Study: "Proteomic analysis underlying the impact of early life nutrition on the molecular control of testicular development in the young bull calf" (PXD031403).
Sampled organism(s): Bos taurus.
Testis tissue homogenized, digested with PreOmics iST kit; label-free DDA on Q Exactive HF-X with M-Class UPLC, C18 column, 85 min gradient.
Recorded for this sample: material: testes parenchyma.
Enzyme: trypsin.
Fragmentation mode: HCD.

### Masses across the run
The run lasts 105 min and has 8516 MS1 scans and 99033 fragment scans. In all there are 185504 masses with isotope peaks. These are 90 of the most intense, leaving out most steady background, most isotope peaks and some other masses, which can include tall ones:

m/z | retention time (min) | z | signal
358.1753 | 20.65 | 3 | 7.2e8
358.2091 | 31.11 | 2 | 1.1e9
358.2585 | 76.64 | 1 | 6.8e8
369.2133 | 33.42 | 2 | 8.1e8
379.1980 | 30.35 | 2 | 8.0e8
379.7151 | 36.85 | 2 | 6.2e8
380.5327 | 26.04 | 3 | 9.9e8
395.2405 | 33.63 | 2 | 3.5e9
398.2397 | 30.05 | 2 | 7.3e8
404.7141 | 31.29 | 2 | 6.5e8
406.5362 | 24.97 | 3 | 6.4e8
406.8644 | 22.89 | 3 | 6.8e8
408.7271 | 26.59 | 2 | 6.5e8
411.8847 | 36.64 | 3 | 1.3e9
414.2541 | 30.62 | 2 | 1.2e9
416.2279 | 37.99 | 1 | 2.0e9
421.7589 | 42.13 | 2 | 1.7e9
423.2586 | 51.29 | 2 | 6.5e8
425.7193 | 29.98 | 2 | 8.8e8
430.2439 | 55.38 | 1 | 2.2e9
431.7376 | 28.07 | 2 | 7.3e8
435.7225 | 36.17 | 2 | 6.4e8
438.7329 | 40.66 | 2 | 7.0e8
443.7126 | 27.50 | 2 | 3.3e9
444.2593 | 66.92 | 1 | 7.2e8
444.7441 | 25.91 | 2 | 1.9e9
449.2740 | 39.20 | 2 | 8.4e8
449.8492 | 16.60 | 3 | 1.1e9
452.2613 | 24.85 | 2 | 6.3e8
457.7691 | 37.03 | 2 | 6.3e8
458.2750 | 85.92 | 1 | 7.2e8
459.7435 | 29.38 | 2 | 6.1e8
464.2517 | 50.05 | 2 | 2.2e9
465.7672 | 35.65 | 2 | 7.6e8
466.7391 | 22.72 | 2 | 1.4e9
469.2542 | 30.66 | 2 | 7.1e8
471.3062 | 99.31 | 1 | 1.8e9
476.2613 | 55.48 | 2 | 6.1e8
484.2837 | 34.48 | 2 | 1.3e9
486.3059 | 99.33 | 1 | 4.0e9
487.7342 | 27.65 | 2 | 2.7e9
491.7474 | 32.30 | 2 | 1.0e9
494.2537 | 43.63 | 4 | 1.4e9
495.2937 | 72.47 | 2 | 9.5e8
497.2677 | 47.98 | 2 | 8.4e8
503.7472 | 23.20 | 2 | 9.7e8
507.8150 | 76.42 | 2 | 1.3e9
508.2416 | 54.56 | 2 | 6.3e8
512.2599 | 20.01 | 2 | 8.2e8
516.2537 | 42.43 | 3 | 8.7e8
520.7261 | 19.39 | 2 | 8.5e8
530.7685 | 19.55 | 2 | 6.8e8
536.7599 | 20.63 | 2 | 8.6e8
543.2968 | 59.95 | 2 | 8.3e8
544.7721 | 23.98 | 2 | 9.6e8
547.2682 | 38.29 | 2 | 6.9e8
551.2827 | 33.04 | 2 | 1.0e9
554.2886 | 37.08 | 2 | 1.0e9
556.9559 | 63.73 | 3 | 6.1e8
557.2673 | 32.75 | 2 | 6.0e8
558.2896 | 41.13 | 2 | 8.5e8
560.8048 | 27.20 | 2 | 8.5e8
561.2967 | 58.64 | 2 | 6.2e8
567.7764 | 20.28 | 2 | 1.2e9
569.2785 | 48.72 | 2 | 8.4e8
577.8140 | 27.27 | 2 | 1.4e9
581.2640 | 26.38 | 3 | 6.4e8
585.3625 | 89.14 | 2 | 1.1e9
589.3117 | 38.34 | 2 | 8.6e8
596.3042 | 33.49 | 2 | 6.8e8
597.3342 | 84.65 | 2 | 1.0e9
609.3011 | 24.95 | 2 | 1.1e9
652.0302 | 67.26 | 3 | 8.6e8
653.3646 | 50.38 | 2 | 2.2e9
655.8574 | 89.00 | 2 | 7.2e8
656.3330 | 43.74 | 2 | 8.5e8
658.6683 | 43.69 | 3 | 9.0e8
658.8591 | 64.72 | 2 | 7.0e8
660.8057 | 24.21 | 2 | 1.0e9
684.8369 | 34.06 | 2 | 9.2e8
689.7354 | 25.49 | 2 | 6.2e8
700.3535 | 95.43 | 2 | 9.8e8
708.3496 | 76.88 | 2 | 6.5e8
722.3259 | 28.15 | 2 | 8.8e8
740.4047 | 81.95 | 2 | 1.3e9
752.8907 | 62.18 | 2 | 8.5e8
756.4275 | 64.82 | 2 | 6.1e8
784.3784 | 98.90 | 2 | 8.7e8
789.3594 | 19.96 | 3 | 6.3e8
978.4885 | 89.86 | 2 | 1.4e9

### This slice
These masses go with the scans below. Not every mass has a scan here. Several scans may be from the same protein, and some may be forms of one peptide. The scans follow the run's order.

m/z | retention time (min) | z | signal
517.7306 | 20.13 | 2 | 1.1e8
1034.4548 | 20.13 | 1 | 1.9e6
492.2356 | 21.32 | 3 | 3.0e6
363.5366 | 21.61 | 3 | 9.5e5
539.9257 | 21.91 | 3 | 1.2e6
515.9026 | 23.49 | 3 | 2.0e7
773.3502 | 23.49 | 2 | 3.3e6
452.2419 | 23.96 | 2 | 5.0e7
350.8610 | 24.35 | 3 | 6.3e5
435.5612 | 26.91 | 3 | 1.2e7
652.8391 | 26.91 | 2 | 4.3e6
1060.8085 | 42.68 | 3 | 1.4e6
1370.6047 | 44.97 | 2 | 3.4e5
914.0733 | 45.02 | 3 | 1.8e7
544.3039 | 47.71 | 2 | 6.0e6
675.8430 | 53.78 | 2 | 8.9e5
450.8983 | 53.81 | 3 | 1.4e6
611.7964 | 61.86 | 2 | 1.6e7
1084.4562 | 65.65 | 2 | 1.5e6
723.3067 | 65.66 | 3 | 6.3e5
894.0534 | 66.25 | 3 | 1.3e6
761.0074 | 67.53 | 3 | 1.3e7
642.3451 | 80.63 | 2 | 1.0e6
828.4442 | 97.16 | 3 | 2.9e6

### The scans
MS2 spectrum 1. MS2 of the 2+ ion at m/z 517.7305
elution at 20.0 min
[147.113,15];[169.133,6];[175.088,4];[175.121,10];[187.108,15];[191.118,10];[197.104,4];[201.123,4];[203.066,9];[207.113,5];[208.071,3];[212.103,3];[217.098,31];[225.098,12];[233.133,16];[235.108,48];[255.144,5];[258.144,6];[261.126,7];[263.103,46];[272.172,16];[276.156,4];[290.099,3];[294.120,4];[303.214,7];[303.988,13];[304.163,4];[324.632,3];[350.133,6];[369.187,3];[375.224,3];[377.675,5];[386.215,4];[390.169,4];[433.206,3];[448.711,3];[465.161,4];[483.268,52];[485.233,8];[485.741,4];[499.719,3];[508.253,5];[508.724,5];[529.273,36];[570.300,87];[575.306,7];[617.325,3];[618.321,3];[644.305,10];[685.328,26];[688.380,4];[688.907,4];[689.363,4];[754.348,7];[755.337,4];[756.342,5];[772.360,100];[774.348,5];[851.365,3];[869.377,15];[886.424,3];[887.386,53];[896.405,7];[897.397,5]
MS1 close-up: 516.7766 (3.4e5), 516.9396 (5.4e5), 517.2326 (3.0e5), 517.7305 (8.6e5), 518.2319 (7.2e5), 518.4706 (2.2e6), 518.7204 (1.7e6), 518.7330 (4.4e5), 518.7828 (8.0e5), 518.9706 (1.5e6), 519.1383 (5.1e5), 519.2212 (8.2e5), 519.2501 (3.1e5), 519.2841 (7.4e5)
Hits:
- FDSDSPNPR [99%]
From: MHC class I antigen (A0A7S6NJ43)
Fragment ions:
- y1, 175.121
- internal DS, 203.066
- internal PN, 212.103
- a2, 235.108
- y2-17, 255.144
- b2, 263.103
- y2, 272.172
- internal SDS, 290.099
- b3, 350.133
- y3-17, 369.187
- y7-18(2+), 377.675
- y3, 386.215
- b4, 465.161
- y4, 483.268
- p-18(2+), 508.724
- y5, 570.300
- y6, 685.328
- y7-18, 754.348
- y7-17, 755.337
- y7, 772.360
- y8-18, 869.377
- y8, 887.386

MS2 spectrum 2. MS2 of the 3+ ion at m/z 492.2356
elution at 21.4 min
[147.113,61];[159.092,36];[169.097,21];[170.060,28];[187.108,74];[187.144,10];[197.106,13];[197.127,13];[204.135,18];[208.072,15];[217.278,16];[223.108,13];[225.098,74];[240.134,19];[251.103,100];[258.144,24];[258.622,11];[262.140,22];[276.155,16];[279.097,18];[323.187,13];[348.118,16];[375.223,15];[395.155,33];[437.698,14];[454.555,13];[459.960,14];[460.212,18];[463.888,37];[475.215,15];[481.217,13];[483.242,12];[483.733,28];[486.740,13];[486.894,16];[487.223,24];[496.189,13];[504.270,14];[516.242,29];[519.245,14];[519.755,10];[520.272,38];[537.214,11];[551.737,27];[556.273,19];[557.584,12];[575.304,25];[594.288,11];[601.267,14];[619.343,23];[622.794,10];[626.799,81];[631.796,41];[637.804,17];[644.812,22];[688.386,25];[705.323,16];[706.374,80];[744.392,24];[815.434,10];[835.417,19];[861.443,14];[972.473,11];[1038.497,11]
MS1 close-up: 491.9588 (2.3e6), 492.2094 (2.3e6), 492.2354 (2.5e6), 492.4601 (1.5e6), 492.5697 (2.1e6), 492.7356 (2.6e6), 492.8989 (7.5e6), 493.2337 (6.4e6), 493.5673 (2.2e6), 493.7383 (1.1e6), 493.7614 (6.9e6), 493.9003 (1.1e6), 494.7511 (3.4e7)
Hits:
- WTSQHSDSQTLGK [99%]
From: La ribonucleoprotein 1, translational regulator (LARP1, A0AAA9SJ67)
Fragment ions:
- y1, 147.113
- imm(W), 159.092
- y2-17, 187.108
- y2, 204.135
- y9(2+), 486.740
- y11(2+), 594.288
- y12(2+), 644.812
- y8, 835.417
- y9, 972.473

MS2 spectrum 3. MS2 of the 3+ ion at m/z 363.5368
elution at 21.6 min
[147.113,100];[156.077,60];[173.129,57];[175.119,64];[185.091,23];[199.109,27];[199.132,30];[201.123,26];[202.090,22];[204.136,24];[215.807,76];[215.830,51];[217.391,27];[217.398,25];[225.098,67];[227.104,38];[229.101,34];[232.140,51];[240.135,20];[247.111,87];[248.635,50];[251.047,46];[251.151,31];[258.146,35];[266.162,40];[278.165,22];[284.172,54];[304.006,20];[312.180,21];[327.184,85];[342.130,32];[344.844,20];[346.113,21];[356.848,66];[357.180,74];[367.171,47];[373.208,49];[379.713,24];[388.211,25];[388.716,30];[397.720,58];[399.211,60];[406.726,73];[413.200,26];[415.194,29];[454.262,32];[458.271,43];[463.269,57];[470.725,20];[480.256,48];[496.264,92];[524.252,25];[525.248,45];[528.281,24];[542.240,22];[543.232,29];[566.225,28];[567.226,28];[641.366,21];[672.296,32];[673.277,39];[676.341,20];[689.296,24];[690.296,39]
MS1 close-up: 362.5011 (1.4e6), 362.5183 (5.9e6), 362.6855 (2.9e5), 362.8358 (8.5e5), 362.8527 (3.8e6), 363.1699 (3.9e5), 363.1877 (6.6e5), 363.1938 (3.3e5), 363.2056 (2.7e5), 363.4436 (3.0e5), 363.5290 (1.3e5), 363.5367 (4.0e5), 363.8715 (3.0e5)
Hits:
- ASHALLPSHR [90%]
From: Apoptotic chromatin condensation inducer 1 (ACIN1, A0ABI0NNR2)
Fragment ions:
- y1, 175.119
- y4(2+), 248.635
- y2, 312.180
- b4, 367.171
- y3, 399.211
- b5, 480.256
- y4, 496.264

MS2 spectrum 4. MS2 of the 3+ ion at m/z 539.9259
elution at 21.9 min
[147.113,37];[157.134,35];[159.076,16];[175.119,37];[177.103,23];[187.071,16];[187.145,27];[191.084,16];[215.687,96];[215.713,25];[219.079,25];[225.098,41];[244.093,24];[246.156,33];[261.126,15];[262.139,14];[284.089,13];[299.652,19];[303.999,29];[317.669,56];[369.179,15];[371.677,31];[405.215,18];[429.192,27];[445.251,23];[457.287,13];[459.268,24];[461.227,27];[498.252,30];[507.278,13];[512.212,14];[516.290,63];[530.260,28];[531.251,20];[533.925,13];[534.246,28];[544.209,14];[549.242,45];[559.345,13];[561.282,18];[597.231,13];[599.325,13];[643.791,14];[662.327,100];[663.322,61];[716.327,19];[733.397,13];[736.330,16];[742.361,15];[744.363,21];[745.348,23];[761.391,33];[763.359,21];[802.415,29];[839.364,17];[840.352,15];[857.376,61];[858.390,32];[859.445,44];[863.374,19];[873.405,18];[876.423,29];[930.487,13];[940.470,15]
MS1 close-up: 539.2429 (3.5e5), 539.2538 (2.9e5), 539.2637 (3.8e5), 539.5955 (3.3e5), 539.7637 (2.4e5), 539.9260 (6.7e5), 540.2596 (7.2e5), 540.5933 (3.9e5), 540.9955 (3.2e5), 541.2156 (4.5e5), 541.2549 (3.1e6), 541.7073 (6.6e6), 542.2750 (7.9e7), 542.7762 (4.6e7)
Hits:
- NDRYIVN(+0.98)GSHEANK [99%]
From: Eukaryotic translation initiation factor 5 (EIF5, F1N0F7)
Fragment ions:
- y1, 147.113
- y5(2+), 299.652
- y7(2+), 371.677
- y8(2+), 429.192
- p-18(3+), 533.925
- p-17(3+), 534.246
- b4, 549.242
- b11(2+), 643.791
- b5, 662.327
- a6, 733.397
- b13(2+), 736.330
- b6-17, 744.363
- b6, 761.391
- y8-18, 839.364
- y8-17, 840.352
- y8, 857.376
- b7, 876.423

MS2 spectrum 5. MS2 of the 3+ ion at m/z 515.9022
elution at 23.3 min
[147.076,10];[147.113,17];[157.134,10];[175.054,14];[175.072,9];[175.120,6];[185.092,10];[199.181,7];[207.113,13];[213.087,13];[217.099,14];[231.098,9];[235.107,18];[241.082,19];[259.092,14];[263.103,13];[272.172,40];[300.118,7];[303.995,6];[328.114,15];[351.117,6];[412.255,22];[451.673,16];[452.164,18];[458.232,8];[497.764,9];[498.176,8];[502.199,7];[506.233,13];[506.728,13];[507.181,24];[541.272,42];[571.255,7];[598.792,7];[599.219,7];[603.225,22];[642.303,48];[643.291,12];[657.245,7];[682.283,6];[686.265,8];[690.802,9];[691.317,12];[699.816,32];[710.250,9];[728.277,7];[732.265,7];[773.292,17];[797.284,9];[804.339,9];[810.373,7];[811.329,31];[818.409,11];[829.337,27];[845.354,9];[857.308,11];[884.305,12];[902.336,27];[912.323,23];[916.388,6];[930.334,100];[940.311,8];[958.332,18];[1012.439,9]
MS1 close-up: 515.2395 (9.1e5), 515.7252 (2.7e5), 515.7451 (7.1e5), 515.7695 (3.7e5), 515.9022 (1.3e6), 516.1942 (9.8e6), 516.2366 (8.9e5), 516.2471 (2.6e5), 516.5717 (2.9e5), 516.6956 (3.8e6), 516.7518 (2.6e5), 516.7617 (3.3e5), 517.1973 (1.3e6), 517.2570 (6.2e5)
Relative to scan 1, this peptide measures about 511.24 Da heavier. Recurring here: that scan's b2, y1 and y2.
Hits:
- FDSDSPNPREEPR [99%]
From: MHC class I antigen (A0A7S6NJ43)
Fragment ions:
- y1, 175.120
- a2, 235.107
- b2, 263.103
- y2, 272.172
- internal DSP, 300.118
- y9(2+), 541.272
- y10(2+), 598.792
- y11(2+), 642.303
- y12(2+), 699.816

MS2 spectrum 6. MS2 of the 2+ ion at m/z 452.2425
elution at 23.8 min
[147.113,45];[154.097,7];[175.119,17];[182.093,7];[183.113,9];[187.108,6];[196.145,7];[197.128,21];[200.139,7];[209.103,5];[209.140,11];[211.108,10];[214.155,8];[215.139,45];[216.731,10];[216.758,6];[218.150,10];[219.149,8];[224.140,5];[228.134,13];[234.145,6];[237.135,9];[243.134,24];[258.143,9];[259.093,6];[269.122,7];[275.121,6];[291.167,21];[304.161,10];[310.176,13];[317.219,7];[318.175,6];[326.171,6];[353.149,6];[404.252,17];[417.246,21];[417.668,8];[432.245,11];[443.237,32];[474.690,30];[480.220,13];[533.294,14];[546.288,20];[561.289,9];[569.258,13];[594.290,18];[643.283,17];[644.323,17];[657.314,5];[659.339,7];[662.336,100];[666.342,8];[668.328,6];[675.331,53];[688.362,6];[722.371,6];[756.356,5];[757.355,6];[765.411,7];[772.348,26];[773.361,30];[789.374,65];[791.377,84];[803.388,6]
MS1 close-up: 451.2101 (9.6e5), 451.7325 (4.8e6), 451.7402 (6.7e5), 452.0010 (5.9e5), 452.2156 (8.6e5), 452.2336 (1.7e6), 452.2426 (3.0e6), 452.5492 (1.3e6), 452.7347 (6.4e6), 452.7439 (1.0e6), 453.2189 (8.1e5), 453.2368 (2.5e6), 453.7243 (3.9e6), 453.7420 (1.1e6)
Hits:
- QLTEDVAK [99%]
From: Apoptotic chromatin condensation inducer 1 (ACIN1, A0ABI0NNR2)
Fragment ions:
- y1, 147.113
- y2-18, 200.139
- a2, 214.155
- y2, 218.150
- b2-18, 224.140
- y3, 317.219
- b3-17, 326.171
- y4, 432.245
- p-18(2+), 443.237
- y5, 561.289
- b5-18, 569.258
- y6-18, 644.323
- y6, 662.336
- b6-18, 668.328
Likely also present: HVENYLK/2 at m/z 451.74, with b2 237.135, b4 480.220, b5 643.283, y5 666.342, y6 765.411

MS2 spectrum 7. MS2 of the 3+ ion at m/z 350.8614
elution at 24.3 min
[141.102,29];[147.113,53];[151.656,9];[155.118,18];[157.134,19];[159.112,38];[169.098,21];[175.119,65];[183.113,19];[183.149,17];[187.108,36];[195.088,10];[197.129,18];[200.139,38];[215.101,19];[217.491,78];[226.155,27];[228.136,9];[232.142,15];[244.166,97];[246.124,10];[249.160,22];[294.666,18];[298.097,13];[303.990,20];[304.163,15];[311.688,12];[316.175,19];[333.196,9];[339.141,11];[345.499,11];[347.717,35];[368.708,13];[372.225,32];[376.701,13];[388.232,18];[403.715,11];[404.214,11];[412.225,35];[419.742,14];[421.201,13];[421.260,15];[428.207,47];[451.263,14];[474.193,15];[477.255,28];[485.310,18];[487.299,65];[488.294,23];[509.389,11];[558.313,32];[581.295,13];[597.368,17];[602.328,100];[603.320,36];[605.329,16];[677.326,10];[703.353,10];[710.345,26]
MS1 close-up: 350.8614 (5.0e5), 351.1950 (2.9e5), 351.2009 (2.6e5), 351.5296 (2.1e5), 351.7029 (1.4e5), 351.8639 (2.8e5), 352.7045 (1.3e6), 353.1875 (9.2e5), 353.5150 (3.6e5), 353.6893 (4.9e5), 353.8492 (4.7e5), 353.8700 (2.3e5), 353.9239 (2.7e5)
Hits:
- NLSNHIGAPK [99%]
From: U3 small nucleolar RNA-associated protein 14 homolog A (UTP14A, Q3T0Q8)
Fragment ions:
- y1, 147.113
- a2, 200.139
- y2-18, 226.155
- b2, 228.136
- y2, 244.166
- y6(2+), 311.688
- internal SNH, 339.141
- y7(2+), 368.708
- y4, 372.225
- y8-17(2+), 403.715
- b8(2+), 404.214
- y8(2+), 412.225
- y5, 485.310

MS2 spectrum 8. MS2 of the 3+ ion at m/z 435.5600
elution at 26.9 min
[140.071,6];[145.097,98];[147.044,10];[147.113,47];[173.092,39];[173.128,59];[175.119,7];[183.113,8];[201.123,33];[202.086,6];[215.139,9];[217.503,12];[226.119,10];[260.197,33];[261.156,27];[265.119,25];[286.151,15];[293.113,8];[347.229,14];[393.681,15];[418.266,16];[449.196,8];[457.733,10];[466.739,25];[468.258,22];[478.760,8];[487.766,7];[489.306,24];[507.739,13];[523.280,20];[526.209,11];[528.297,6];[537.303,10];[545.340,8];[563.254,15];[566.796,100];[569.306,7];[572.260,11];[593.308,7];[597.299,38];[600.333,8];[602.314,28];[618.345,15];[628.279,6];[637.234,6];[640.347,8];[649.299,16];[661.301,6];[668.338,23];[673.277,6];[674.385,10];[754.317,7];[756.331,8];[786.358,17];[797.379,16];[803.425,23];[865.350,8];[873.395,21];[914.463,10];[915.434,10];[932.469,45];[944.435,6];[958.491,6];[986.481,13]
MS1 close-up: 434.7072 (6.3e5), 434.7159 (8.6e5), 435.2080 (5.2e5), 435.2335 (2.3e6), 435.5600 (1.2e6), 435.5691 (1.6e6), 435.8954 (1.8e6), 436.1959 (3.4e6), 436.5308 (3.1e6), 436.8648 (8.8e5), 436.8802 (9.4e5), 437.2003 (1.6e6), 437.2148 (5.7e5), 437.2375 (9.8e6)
Hits:
- TASLEEEREIK [99%]
From: Apoptotic chromatin condensation inducer 1 (ACIN1, A0ABI0NNR2)
Fragment ions:
- a2, 145.097
- y1, 147.113
- b2, 173.092
- internal SL-28, 173.128
- internal SL-18, 183.113
- internal SL, 201.123
- y2, 260.197
- internal ER, 286.151
- y7-18(2+), 457.733
- y7(2+), 466.739
- y8(2+), 523.280
- y4, 545.340
- y9(2+), 566.796
- y10-18(2+), 593.308
- y10(2+), 602.314
- y5, 674.385
- y6, 803.425
- y7-18, 914.463
- y7-17, 915.434
- y7, 932.469

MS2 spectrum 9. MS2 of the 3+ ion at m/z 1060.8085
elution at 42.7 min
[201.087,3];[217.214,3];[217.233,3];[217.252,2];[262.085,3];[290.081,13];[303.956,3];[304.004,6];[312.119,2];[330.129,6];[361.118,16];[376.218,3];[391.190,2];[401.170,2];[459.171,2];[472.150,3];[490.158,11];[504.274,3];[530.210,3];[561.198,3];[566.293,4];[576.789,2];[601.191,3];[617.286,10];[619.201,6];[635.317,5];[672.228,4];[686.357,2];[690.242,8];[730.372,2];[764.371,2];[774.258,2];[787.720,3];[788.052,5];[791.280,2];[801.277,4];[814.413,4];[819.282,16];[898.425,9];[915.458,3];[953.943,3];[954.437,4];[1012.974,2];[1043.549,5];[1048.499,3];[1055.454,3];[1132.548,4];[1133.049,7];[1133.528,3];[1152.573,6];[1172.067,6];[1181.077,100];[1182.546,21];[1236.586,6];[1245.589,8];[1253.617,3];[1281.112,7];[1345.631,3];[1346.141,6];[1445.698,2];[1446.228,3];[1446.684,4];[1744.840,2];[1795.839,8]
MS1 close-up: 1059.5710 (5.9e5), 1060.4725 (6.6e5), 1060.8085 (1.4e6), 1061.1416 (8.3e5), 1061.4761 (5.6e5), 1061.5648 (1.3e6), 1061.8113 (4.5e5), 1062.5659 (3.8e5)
Hits:
- C(+57.02)EAEEAEPPAATQPQTSETPTSHLPESER selected as M+1 [99%]
From: Apoptotic chromatin condensation inducer 1 (ACIN1, A0ABI0NNR2)
Fragment ions:
- internal EA, 201.087
- a2, 262.085
- b2, 290.081
- internal EAE-18, 312.119
- internal EAE, 330.129
- b3, 361.118
- y3, 391.190
- internal EAEE, 459.171
- b4-18, 472.150
- b4, 490.158
- internal PPAATQ, 566.293
- y10(2+), 576.789
- b5-18, 601.191
- y5, 617.286
- b5, 619.201
- b6-18, 672.228
- b6, 690.242
- y6, 730.372
- b7-18, 801.277
- b7, 819.282
- y16(2+), 898.425
- y17-17(2+), 953.943
- y17-17(2+) M+1, 954.437
- y18(2+), 1012.974
- y19(2+), 1048.499
- y21(2+), 1132.548
- y21(2+) M+1, 1133.049
- y10, 1152.573
- y22-18(2+), 1172.067
- y22(2+), 1181.077
- y11-17, 1236.586
- y23(2+), 1245.589
- y11, 1253.617
- y24(2+), 1281.112
- y25(2+), 1345.631
- y25(2+) M+1, 1346.141
- y27(2+), 1445.698
- y16, 1795.839

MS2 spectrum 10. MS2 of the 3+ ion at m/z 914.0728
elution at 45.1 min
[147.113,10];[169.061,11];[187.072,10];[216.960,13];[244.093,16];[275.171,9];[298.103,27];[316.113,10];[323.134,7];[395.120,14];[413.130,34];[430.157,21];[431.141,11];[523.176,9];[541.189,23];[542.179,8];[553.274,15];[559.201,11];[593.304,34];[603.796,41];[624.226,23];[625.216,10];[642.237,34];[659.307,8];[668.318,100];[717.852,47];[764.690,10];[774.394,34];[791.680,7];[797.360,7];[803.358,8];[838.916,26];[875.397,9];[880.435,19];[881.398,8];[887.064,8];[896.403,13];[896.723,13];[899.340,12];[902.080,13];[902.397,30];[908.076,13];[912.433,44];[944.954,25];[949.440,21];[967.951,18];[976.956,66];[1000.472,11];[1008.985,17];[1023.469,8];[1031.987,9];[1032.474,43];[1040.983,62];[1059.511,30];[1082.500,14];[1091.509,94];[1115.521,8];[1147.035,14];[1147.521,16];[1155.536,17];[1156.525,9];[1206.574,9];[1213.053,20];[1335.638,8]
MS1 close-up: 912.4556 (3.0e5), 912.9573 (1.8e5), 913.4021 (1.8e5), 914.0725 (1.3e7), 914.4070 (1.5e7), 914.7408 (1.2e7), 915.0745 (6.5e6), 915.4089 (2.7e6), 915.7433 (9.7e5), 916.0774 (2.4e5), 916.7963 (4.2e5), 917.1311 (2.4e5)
Hits:
- EGEDQTQEM(+15.99)ELVETRPSGDGNFQK [99%]
From: MHC class I antigen (A0A7S6NJ43)
Fragment ions:
- y1, 147.113
- b2-18, 169.061
- b2, 187.072
- internal DQ, 244.093
- y2, 275.171
- b3-18, 298.103
- b3, 316.113
- b4-18, 413.130
- internal GEDQ, 430.157
- b4, 431.141
- b5-18, 541.189
- y10(2+), 553.274
- b5, 559.201
- y5, 593.304
- y11(2+), 603.796
- b6-18, 642.237
- y12-18(2+), 659.307
- y12(2+), 668.318
- y13(2+), 717.852
- y14(2+), 774.394
- y15(2+), 838.916
- y16-64(2+), 880.435
- b8-18, 899.340
- p-18(3+), 908.076
- y16(2+), 912.433
- y17-64(2+), 944.954
- y9, 949.440
- y17-18(2+), 967.951
- y17(2+), 976.956
- y18-64(2+), 1008.985
- y18-18(2+), 1031.987
- y18-17(2+), 1032.474
- y18(2+), 1040.983
- y19-64(2+), 1059.511
- y19-18(2+), 1082.500
- y19(2+), 1091.509
- y20(2+), 1155.536
- y21(2+), 1213.053
- y12, 1335.638

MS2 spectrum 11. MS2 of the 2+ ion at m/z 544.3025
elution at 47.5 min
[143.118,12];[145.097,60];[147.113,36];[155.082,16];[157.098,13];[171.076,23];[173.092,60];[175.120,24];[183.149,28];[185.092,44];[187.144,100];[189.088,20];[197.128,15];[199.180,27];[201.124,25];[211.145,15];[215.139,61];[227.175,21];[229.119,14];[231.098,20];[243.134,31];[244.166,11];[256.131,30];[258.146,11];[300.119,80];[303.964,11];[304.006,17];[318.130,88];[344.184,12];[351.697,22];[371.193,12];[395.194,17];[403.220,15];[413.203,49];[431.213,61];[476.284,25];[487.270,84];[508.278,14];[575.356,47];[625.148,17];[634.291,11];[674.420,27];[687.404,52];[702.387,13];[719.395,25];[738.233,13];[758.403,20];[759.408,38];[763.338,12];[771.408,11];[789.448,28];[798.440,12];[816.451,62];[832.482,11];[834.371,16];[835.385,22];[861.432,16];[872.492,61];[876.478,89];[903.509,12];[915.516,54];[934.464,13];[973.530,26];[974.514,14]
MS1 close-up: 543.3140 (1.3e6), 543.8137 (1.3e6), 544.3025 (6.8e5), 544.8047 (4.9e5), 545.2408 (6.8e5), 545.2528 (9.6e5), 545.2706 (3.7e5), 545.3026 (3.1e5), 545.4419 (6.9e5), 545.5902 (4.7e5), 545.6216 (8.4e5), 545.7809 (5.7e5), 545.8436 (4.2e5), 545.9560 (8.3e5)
Hits:
- TAVEGLQLEK [90%]
From: U3 small nucleolar RNA-associated protein 14 homolog A (UTP14A, Q3T0Q8)
Fragment ions:
- a2, 145.097
- y1, 147.113
- b2-18, 155.082
- b2, 173.092
- a3, 244.166
- y2-18, 258.146
- y6, 687.404
- y7-18, 798.440
- y7, 816.451
- y8, 915.516
Likely also present: LPSDVVTTVR/2 at m/z 543.81, with y1 175.120, b2 211.145, b4 413.203, y4 476.284, y5 575.356, y6 674.420, y7 789.448, y8 876.478, y9 973.530

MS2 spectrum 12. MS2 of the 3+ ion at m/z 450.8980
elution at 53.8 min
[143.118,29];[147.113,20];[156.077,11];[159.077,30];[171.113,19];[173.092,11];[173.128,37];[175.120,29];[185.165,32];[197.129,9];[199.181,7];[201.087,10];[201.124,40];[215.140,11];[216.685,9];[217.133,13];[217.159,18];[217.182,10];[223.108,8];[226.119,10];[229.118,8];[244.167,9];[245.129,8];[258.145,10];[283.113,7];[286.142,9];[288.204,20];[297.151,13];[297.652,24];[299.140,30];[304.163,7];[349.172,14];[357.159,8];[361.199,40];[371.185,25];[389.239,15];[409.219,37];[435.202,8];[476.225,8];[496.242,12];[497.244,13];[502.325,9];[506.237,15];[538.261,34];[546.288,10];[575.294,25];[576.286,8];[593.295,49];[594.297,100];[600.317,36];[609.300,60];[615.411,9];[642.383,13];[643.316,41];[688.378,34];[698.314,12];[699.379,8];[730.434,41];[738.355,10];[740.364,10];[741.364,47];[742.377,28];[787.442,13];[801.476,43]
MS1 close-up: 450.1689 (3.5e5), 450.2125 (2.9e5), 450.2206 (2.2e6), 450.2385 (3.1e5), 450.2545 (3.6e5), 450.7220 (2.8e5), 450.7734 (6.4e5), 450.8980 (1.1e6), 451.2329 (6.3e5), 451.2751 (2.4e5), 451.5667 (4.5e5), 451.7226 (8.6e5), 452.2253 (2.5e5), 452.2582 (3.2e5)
Hits:
- KWEAAGVAESFR [90%]
From: MHC class I antigen (A0A7S6NJ43)
Fragment ions:
- y1, 175.120
- y3, 409.219
- b4-18, 497.244
- y4, 538.261
- y5, 609.300
- b6, 643.316
- b7, 742.377
Likely also present: SAFPFSDK/2 at m/z 449.72, with y1 147.113, b2 159.077, y3 349.172, y4 496.242, y5 593.295, y6 740.364

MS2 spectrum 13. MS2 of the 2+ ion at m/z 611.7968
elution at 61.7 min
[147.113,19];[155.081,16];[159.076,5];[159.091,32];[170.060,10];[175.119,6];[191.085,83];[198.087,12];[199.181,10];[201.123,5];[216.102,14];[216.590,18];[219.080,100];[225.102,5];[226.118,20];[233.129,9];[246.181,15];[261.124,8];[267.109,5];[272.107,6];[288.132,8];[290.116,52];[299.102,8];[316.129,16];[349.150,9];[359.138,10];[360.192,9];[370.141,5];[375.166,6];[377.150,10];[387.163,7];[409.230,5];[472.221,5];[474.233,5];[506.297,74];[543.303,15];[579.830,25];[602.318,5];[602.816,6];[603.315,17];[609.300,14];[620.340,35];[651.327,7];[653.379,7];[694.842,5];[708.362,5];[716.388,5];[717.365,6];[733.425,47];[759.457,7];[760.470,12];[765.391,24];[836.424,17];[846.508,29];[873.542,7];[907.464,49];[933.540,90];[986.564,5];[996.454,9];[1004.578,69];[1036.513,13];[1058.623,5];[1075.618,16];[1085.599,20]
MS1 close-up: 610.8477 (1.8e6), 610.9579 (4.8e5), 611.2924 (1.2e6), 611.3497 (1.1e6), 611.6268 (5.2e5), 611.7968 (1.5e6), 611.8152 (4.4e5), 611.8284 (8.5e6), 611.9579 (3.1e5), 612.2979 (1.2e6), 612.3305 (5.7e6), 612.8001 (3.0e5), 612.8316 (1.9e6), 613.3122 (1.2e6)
Hits:
- WEAAGVAESFR [99%]
From: MHC class I antigen (A0A7S6NJ43)
Fragment ions:
- imm(W), 159.091
- y1, 175.119
- a2, 288.132
- b2, 316.129
- b3, 387.163
- y5, 609.300
- y6, 708.362
- y7, 765.391
- y8, 836.424
- y9, 907.464
- y10, 1036.513
Likely also present: M(+15.99)AASLLNPYVK/2 at m/z 611.83, with y1 147.113, b2 219.080, y2 246.181, b3 290.116, b4 377.150, y4 506.297, b6 603.315, y5 620.340, b7 717.365, y6 733.425, y7 846.508, y8 933.540, y9 1004.578, y10 1075.618

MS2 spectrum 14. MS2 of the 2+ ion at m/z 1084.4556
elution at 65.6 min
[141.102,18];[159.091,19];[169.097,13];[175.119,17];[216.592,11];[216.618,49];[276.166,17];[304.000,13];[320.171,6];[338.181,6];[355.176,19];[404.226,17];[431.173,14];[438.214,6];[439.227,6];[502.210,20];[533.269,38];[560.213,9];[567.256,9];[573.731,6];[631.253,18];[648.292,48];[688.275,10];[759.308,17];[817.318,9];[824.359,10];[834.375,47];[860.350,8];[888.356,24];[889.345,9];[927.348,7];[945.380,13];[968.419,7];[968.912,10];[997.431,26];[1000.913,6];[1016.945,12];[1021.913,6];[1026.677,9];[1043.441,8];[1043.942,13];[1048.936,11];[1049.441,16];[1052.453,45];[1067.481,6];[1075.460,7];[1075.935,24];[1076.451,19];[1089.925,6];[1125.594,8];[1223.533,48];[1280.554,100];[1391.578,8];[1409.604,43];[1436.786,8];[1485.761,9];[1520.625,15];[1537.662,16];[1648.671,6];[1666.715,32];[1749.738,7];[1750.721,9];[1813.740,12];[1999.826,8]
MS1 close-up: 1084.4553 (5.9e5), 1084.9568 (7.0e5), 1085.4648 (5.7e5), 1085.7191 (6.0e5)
Hits:
- APWM(+15.99)EQEGPEYWDEQTR [98%]
From: MHC class I antigen (A0A7S6NJ43)
Fragment ions:
- a2, 141.102
- imm(W), 159.091
- b2, 169.097
- y1, 175.119
- y2, 276.166
- b3, 355.176
- y3, 404.226
- internal PWM(+15.99), 431.173
- b4-64, 438.214
- b4, 502.210
- y4, 533.269
- b5-64, 567.256
- b5, 631.253
- y5, 648.292
- internal PWM(+15.99)EQ, 688.275
- b6, 759.308
- internal PWM(+15.99)EQE, 817.318
- b7-64, 824.359
- y6, 834.375
- b7, 888.356
- b8-18, 927.348
- b8, 945.380
- y7, 997.431
- y16(2+), 1048.936
- y16(2+) M+1, 1049.441
- p-64(2+), 1052.453
- p-18(2+), 1075.460
- p-17(2+), 1075.935
- y9, 1223.533
- y10, 1280.554
- y11-18, 1391.578
- y11, 1409.604
- b12, 1520.625
- y12, 1537.662
- y13-18, 1648.671
- y13, 1666.715
- y14-64, 1749.738
- y14, 1813.740
- y15, 1999.826

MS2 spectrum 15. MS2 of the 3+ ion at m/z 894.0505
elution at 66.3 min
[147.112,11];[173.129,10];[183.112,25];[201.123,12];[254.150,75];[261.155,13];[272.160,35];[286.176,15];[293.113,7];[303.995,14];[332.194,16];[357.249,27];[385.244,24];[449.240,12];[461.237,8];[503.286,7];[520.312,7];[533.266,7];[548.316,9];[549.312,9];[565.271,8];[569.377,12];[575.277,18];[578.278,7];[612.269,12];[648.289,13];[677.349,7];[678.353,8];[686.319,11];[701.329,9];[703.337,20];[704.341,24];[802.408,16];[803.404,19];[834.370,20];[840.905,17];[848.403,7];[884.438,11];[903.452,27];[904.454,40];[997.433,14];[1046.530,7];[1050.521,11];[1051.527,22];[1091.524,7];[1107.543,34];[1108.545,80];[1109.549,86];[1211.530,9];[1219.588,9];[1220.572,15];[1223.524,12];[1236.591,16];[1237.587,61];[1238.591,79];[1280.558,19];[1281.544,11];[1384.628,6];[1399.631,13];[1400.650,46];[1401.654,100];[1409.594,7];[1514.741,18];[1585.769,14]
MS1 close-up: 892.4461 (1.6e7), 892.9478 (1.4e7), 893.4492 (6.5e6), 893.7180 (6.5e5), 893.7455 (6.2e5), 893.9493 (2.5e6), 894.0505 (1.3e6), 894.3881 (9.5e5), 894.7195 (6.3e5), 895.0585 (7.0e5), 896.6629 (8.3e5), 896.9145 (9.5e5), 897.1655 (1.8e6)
Hits:
- EEPRAPWM(+15.99)EQEGPEYWDEQTR selected as M+1 [70%]
- EEPRAPWM(+15.99)EQ(+0.98)EGPEYWDEQTR [20%]
The 1 Da shift has two readings: isotope or deamidation.
From: MHC class I antigen (A0A7S6NJ43)
Fragment ions, taking the likeliest candidate:
- y4, 533.266
- b5-18, 565.271
- y9(2+), 612.269
- y5, 648.289
- y6, 834.370
- b7-18, 848.403
- y7, 997.433
- y9, 1223.524
- y10, 1280.558
- y11, 1409.594

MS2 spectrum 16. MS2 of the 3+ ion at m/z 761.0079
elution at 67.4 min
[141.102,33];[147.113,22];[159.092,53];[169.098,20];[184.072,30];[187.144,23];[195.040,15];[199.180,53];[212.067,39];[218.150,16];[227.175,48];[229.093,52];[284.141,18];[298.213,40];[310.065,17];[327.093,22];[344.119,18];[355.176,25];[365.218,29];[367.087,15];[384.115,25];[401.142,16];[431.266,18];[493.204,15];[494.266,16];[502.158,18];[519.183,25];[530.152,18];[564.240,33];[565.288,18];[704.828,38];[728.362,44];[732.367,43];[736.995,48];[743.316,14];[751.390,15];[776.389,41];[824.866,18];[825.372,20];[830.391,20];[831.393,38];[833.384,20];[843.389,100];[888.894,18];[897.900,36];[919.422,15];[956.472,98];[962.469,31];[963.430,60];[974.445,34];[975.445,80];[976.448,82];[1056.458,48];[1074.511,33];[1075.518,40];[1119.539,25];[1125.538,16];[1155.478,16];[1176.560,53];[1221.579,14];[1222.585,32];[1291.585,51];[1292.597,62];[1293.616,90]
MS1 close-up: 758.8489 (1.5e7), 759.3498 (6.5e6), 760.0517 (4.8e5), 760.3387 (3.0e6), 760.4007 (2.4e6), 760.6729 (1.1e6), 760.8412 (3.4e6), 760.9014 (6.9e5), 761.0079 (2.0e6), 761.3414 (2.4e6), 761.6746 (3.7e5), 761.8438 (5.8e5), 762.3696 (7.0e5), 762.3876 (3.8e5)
Hits:
- APWMEQEGPEYWDEQTRK selected as M+1 [95%]
From: MHC class I antigen (A0A7S6NJ43)
Fragment ions:
- a2, 141.102
- y1, 147.113
- imm(W), 159.092
- b2, 169.098
- b3, 355.176
- y11(2+), 704.828
- y17(3+), 736.995
- b6, 743.316
- y6, 776.389
- y13-17(2+), 824.866
- y13-17(2+) M+1, 825.372
- y13(2+), 833.384
- y14-18(2+), 888.894
- y14(2+), 897.900
- y7, 962.469
- y16(2+), 1056.458
- y8, 1125.538
- b10, 1155.478

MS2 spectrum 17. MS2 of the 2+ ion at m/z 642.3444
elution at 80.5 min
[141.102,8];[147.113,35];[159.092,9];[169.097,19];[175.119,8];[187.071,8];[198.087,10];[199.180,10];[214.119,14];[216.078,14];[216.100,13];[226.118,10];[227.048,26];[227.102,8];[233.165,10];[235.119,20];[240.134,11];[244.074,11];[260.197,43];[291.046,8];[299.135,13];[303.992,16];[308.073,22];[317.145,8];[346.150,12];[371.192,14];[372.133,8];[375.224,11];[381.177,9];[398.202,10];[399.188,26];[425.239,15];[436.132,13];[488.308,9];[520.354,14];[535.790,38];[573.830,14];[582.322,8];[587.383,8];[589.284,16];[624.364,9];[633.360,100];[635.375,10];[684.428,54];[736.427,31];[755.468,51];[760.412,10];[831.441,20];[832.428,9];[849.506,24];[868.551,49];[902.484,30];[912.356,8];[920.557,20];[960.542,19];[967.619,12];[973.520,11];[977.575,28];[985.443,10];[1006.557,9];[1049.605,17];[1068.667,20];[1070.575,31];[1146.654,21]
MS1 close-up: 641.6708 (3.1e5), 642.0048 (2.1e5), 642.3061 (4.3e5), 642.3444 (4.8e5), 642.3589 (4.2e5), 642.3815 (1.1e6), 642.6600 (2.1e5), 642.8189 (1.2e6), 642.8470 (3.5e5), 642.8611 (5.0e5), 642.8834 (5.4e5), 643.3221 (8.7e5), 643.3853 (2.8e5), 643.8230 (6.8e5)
Hits:
- VNPAAALEELEK [98%]
From: U3 small nucleolar RNA-associated protein 14 homolog A (UTP14A, Q3T0Q8)
Fragment ions:
- y1, 147.113
- b2, 214.119
- y10(2+), 535.790
- y6, 760.412
- y7, 831.441
- y8, 902.484
- y9, 973.520
- y10, 1070.575
Likely also present: QSTVLAPVIDLK/2 at m/z 642.38, with b2 216.100, y2 260.197, b3 317.145, y3 375.224, y4 488.308, y6 684.428, y7 755.468, y8 868.551, y9 967.619, y10 1068.667

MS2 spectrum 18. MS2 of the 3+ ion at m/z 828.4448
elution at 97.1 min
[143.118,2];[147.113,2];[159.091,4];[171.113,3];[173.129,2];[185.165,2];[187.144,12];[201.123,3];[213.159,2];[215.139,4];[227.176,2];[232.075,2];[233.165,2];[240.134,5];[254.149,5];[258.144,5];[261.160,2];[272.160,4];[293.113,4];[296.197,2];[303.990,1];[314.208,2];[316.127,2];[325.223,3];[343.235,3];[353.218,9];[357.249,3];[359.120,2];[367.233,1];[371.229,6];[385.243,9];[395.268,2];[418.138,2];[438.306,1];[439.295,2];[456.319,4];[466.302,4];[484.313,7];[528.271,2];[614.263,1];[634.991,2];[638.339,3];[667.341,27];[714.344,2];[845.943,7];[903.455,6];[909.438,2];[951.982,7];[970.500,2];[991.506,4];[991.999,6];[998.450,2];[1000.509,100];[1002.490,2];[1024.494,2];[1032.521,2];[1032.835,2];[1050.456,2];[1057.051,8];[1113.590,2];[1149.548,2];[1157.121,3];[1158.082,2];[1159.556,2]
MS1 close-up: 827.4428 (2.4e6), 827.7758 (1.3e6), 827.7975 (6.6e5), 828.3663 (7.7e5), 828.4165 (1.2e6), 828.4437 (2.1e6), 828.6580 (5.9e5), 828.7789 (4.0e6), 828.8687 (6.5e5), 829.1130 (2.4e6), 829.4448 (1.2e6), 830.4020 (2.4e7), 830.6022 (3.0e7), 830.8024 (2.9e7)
Hits:
- VASLLPPDFQSSLERPELELSR [90%]
From: Apoptotic chromatin condensation inducer 1 (ACIN1, A0ABI0NNR2)
Fragment ions:
- a2, 143.118
- b2, 171.113
- internal SL-28, 173.129
- internal SL, 201.123
- internal LL, 227.176
- b3-18, 240.134
- internal ASL-18, 254.149
- b3, 258.144
- internal ASL, 272.160
- internal SLL-18, 296.197
- internal SLL, 314.208
- a4, 343.235
- b4-18, 353.218
- b4, 371.229
- internal ASLL, 385.243
- a5, 456.319
- b5-18, 466.302
- b5, 484.313
- y14(2+), 845.943
- y15(2+), 903.455
- y16(2+), 951.982
- y17-18(2+), 991.506
- y17-17(2+), 991.999
- y17(2+), 1000.509
- y18(2+), 1057.051
- y19(2+), 1113.590

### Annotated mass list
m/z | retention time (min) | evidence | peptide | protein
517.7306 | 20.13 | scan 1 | FDSDSPNPR | MHC class I antigen (A0A7S6NJ43)
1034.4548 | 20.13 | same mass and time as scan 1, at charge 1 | FDSDSPNPR | MHC class I antigen (A0A7S6NJ43)
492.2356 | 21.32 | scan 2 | WTSQHSDSQTLGK | LARP1
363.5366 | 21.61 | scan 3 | ASHALLPSHR | ACIN1
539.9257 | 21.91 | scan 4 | NDRYIVN(+0.98)GSHEANK | EIF5
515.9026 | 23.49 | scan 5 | FDSDSPNPREEPR | MHC class I antigen (A0A7S6NJ43)
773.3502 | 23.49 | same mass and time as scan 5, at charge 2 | FDSDSPNPREEPR | MHC class I antigen (A0A7S6NJ43)
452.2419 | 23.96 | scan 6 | QLTEDVAK | ACIN1
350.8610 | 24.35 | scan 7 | NLSNHIGAPK | UTP14A
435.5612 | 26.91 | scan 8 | TASLEEEREIK | ACIN1
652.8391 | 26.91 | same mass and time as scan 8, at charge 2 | TASLEEEREIK | ACIN1
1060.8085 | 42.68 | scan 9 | C(+57.02)EAEEAEPPAATQPQTSETPTSHLPESER selected as M+1 | ACIN1
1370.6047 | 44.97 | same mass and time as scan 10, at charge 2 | EGEDQTQEM(+15.99)ELVETRPSGDGNFQK | MHC class I antigen (A0A7S6NJ43)
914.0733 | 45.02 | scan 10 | EGEDQTQEM(+15.99)ELVETRPSGDGNFQK | MHC class I antigen (A0A7S6NJ43)
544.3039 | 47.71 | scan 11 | TAVEGLQLEK | UTP14A
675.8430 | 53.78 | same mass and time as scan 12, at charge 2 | KWEAAGVAESFR | MHC class I antigen (A0A7S6NJ43)
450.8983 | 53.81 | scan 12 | KWEAAGVAESFR | MHC class I antigen (A0A7S6NJ43)
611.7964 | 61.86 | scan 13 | WEAAGVAESFR | MHC class I antigen (A0A7S6NJ43)
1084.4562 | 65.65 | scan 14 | APWM(+15.99)EQEGPEYWDEQTR | MHC class I antigen (A0A7S6NJ43)
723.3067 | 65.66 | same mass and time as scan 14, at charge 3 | APWM(+15.99)EQEGPEYWDEQTR | MHC class I antigen (A0A7S6NJ43)
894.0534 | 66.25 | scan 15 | EEPRAPWM(+15.99)EQEGPEYWDEQTR selected as M+1 (uncertain) | MHC class I antigen (A0A7S6NJ43)
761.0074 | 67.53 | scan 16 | APWMEQEGPEYWDEQTRK selected as M+1 | MHC class I antigen (A0A7S6NJ43)
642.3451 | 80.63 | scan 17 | VNPAAALEELEK | UTP14A
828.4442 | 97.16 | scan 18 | VASLLPPDFQSSLERPELELSR | ACIN1

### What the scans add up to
- Scans 1, 5, 10, 12, 13, 14, 15 and 16: 8 peptides of MHC class I antigen (A0A7S6NJ43). These scans cover residues 57-87, 167-178 and 241-264 of its 359 residues.
- Scans 3, 6, 8, 9 and 18: 5 peptides of Apoptotic chromatin condensation inducer 1 (ACIN1, A0ABI0NNR2). These scans cover residues 179-200, 364-374, 390-397, 554-563 and 726-754 of its 1334 residues.
- Scans 7, 11 and 17: 3 peptides of U3 small nucleolar RNA-associated protein 14 homolog A (UTP14A, Q3T0Q8). These scans cover residues 275-286 and 529-548 of its 770 residues.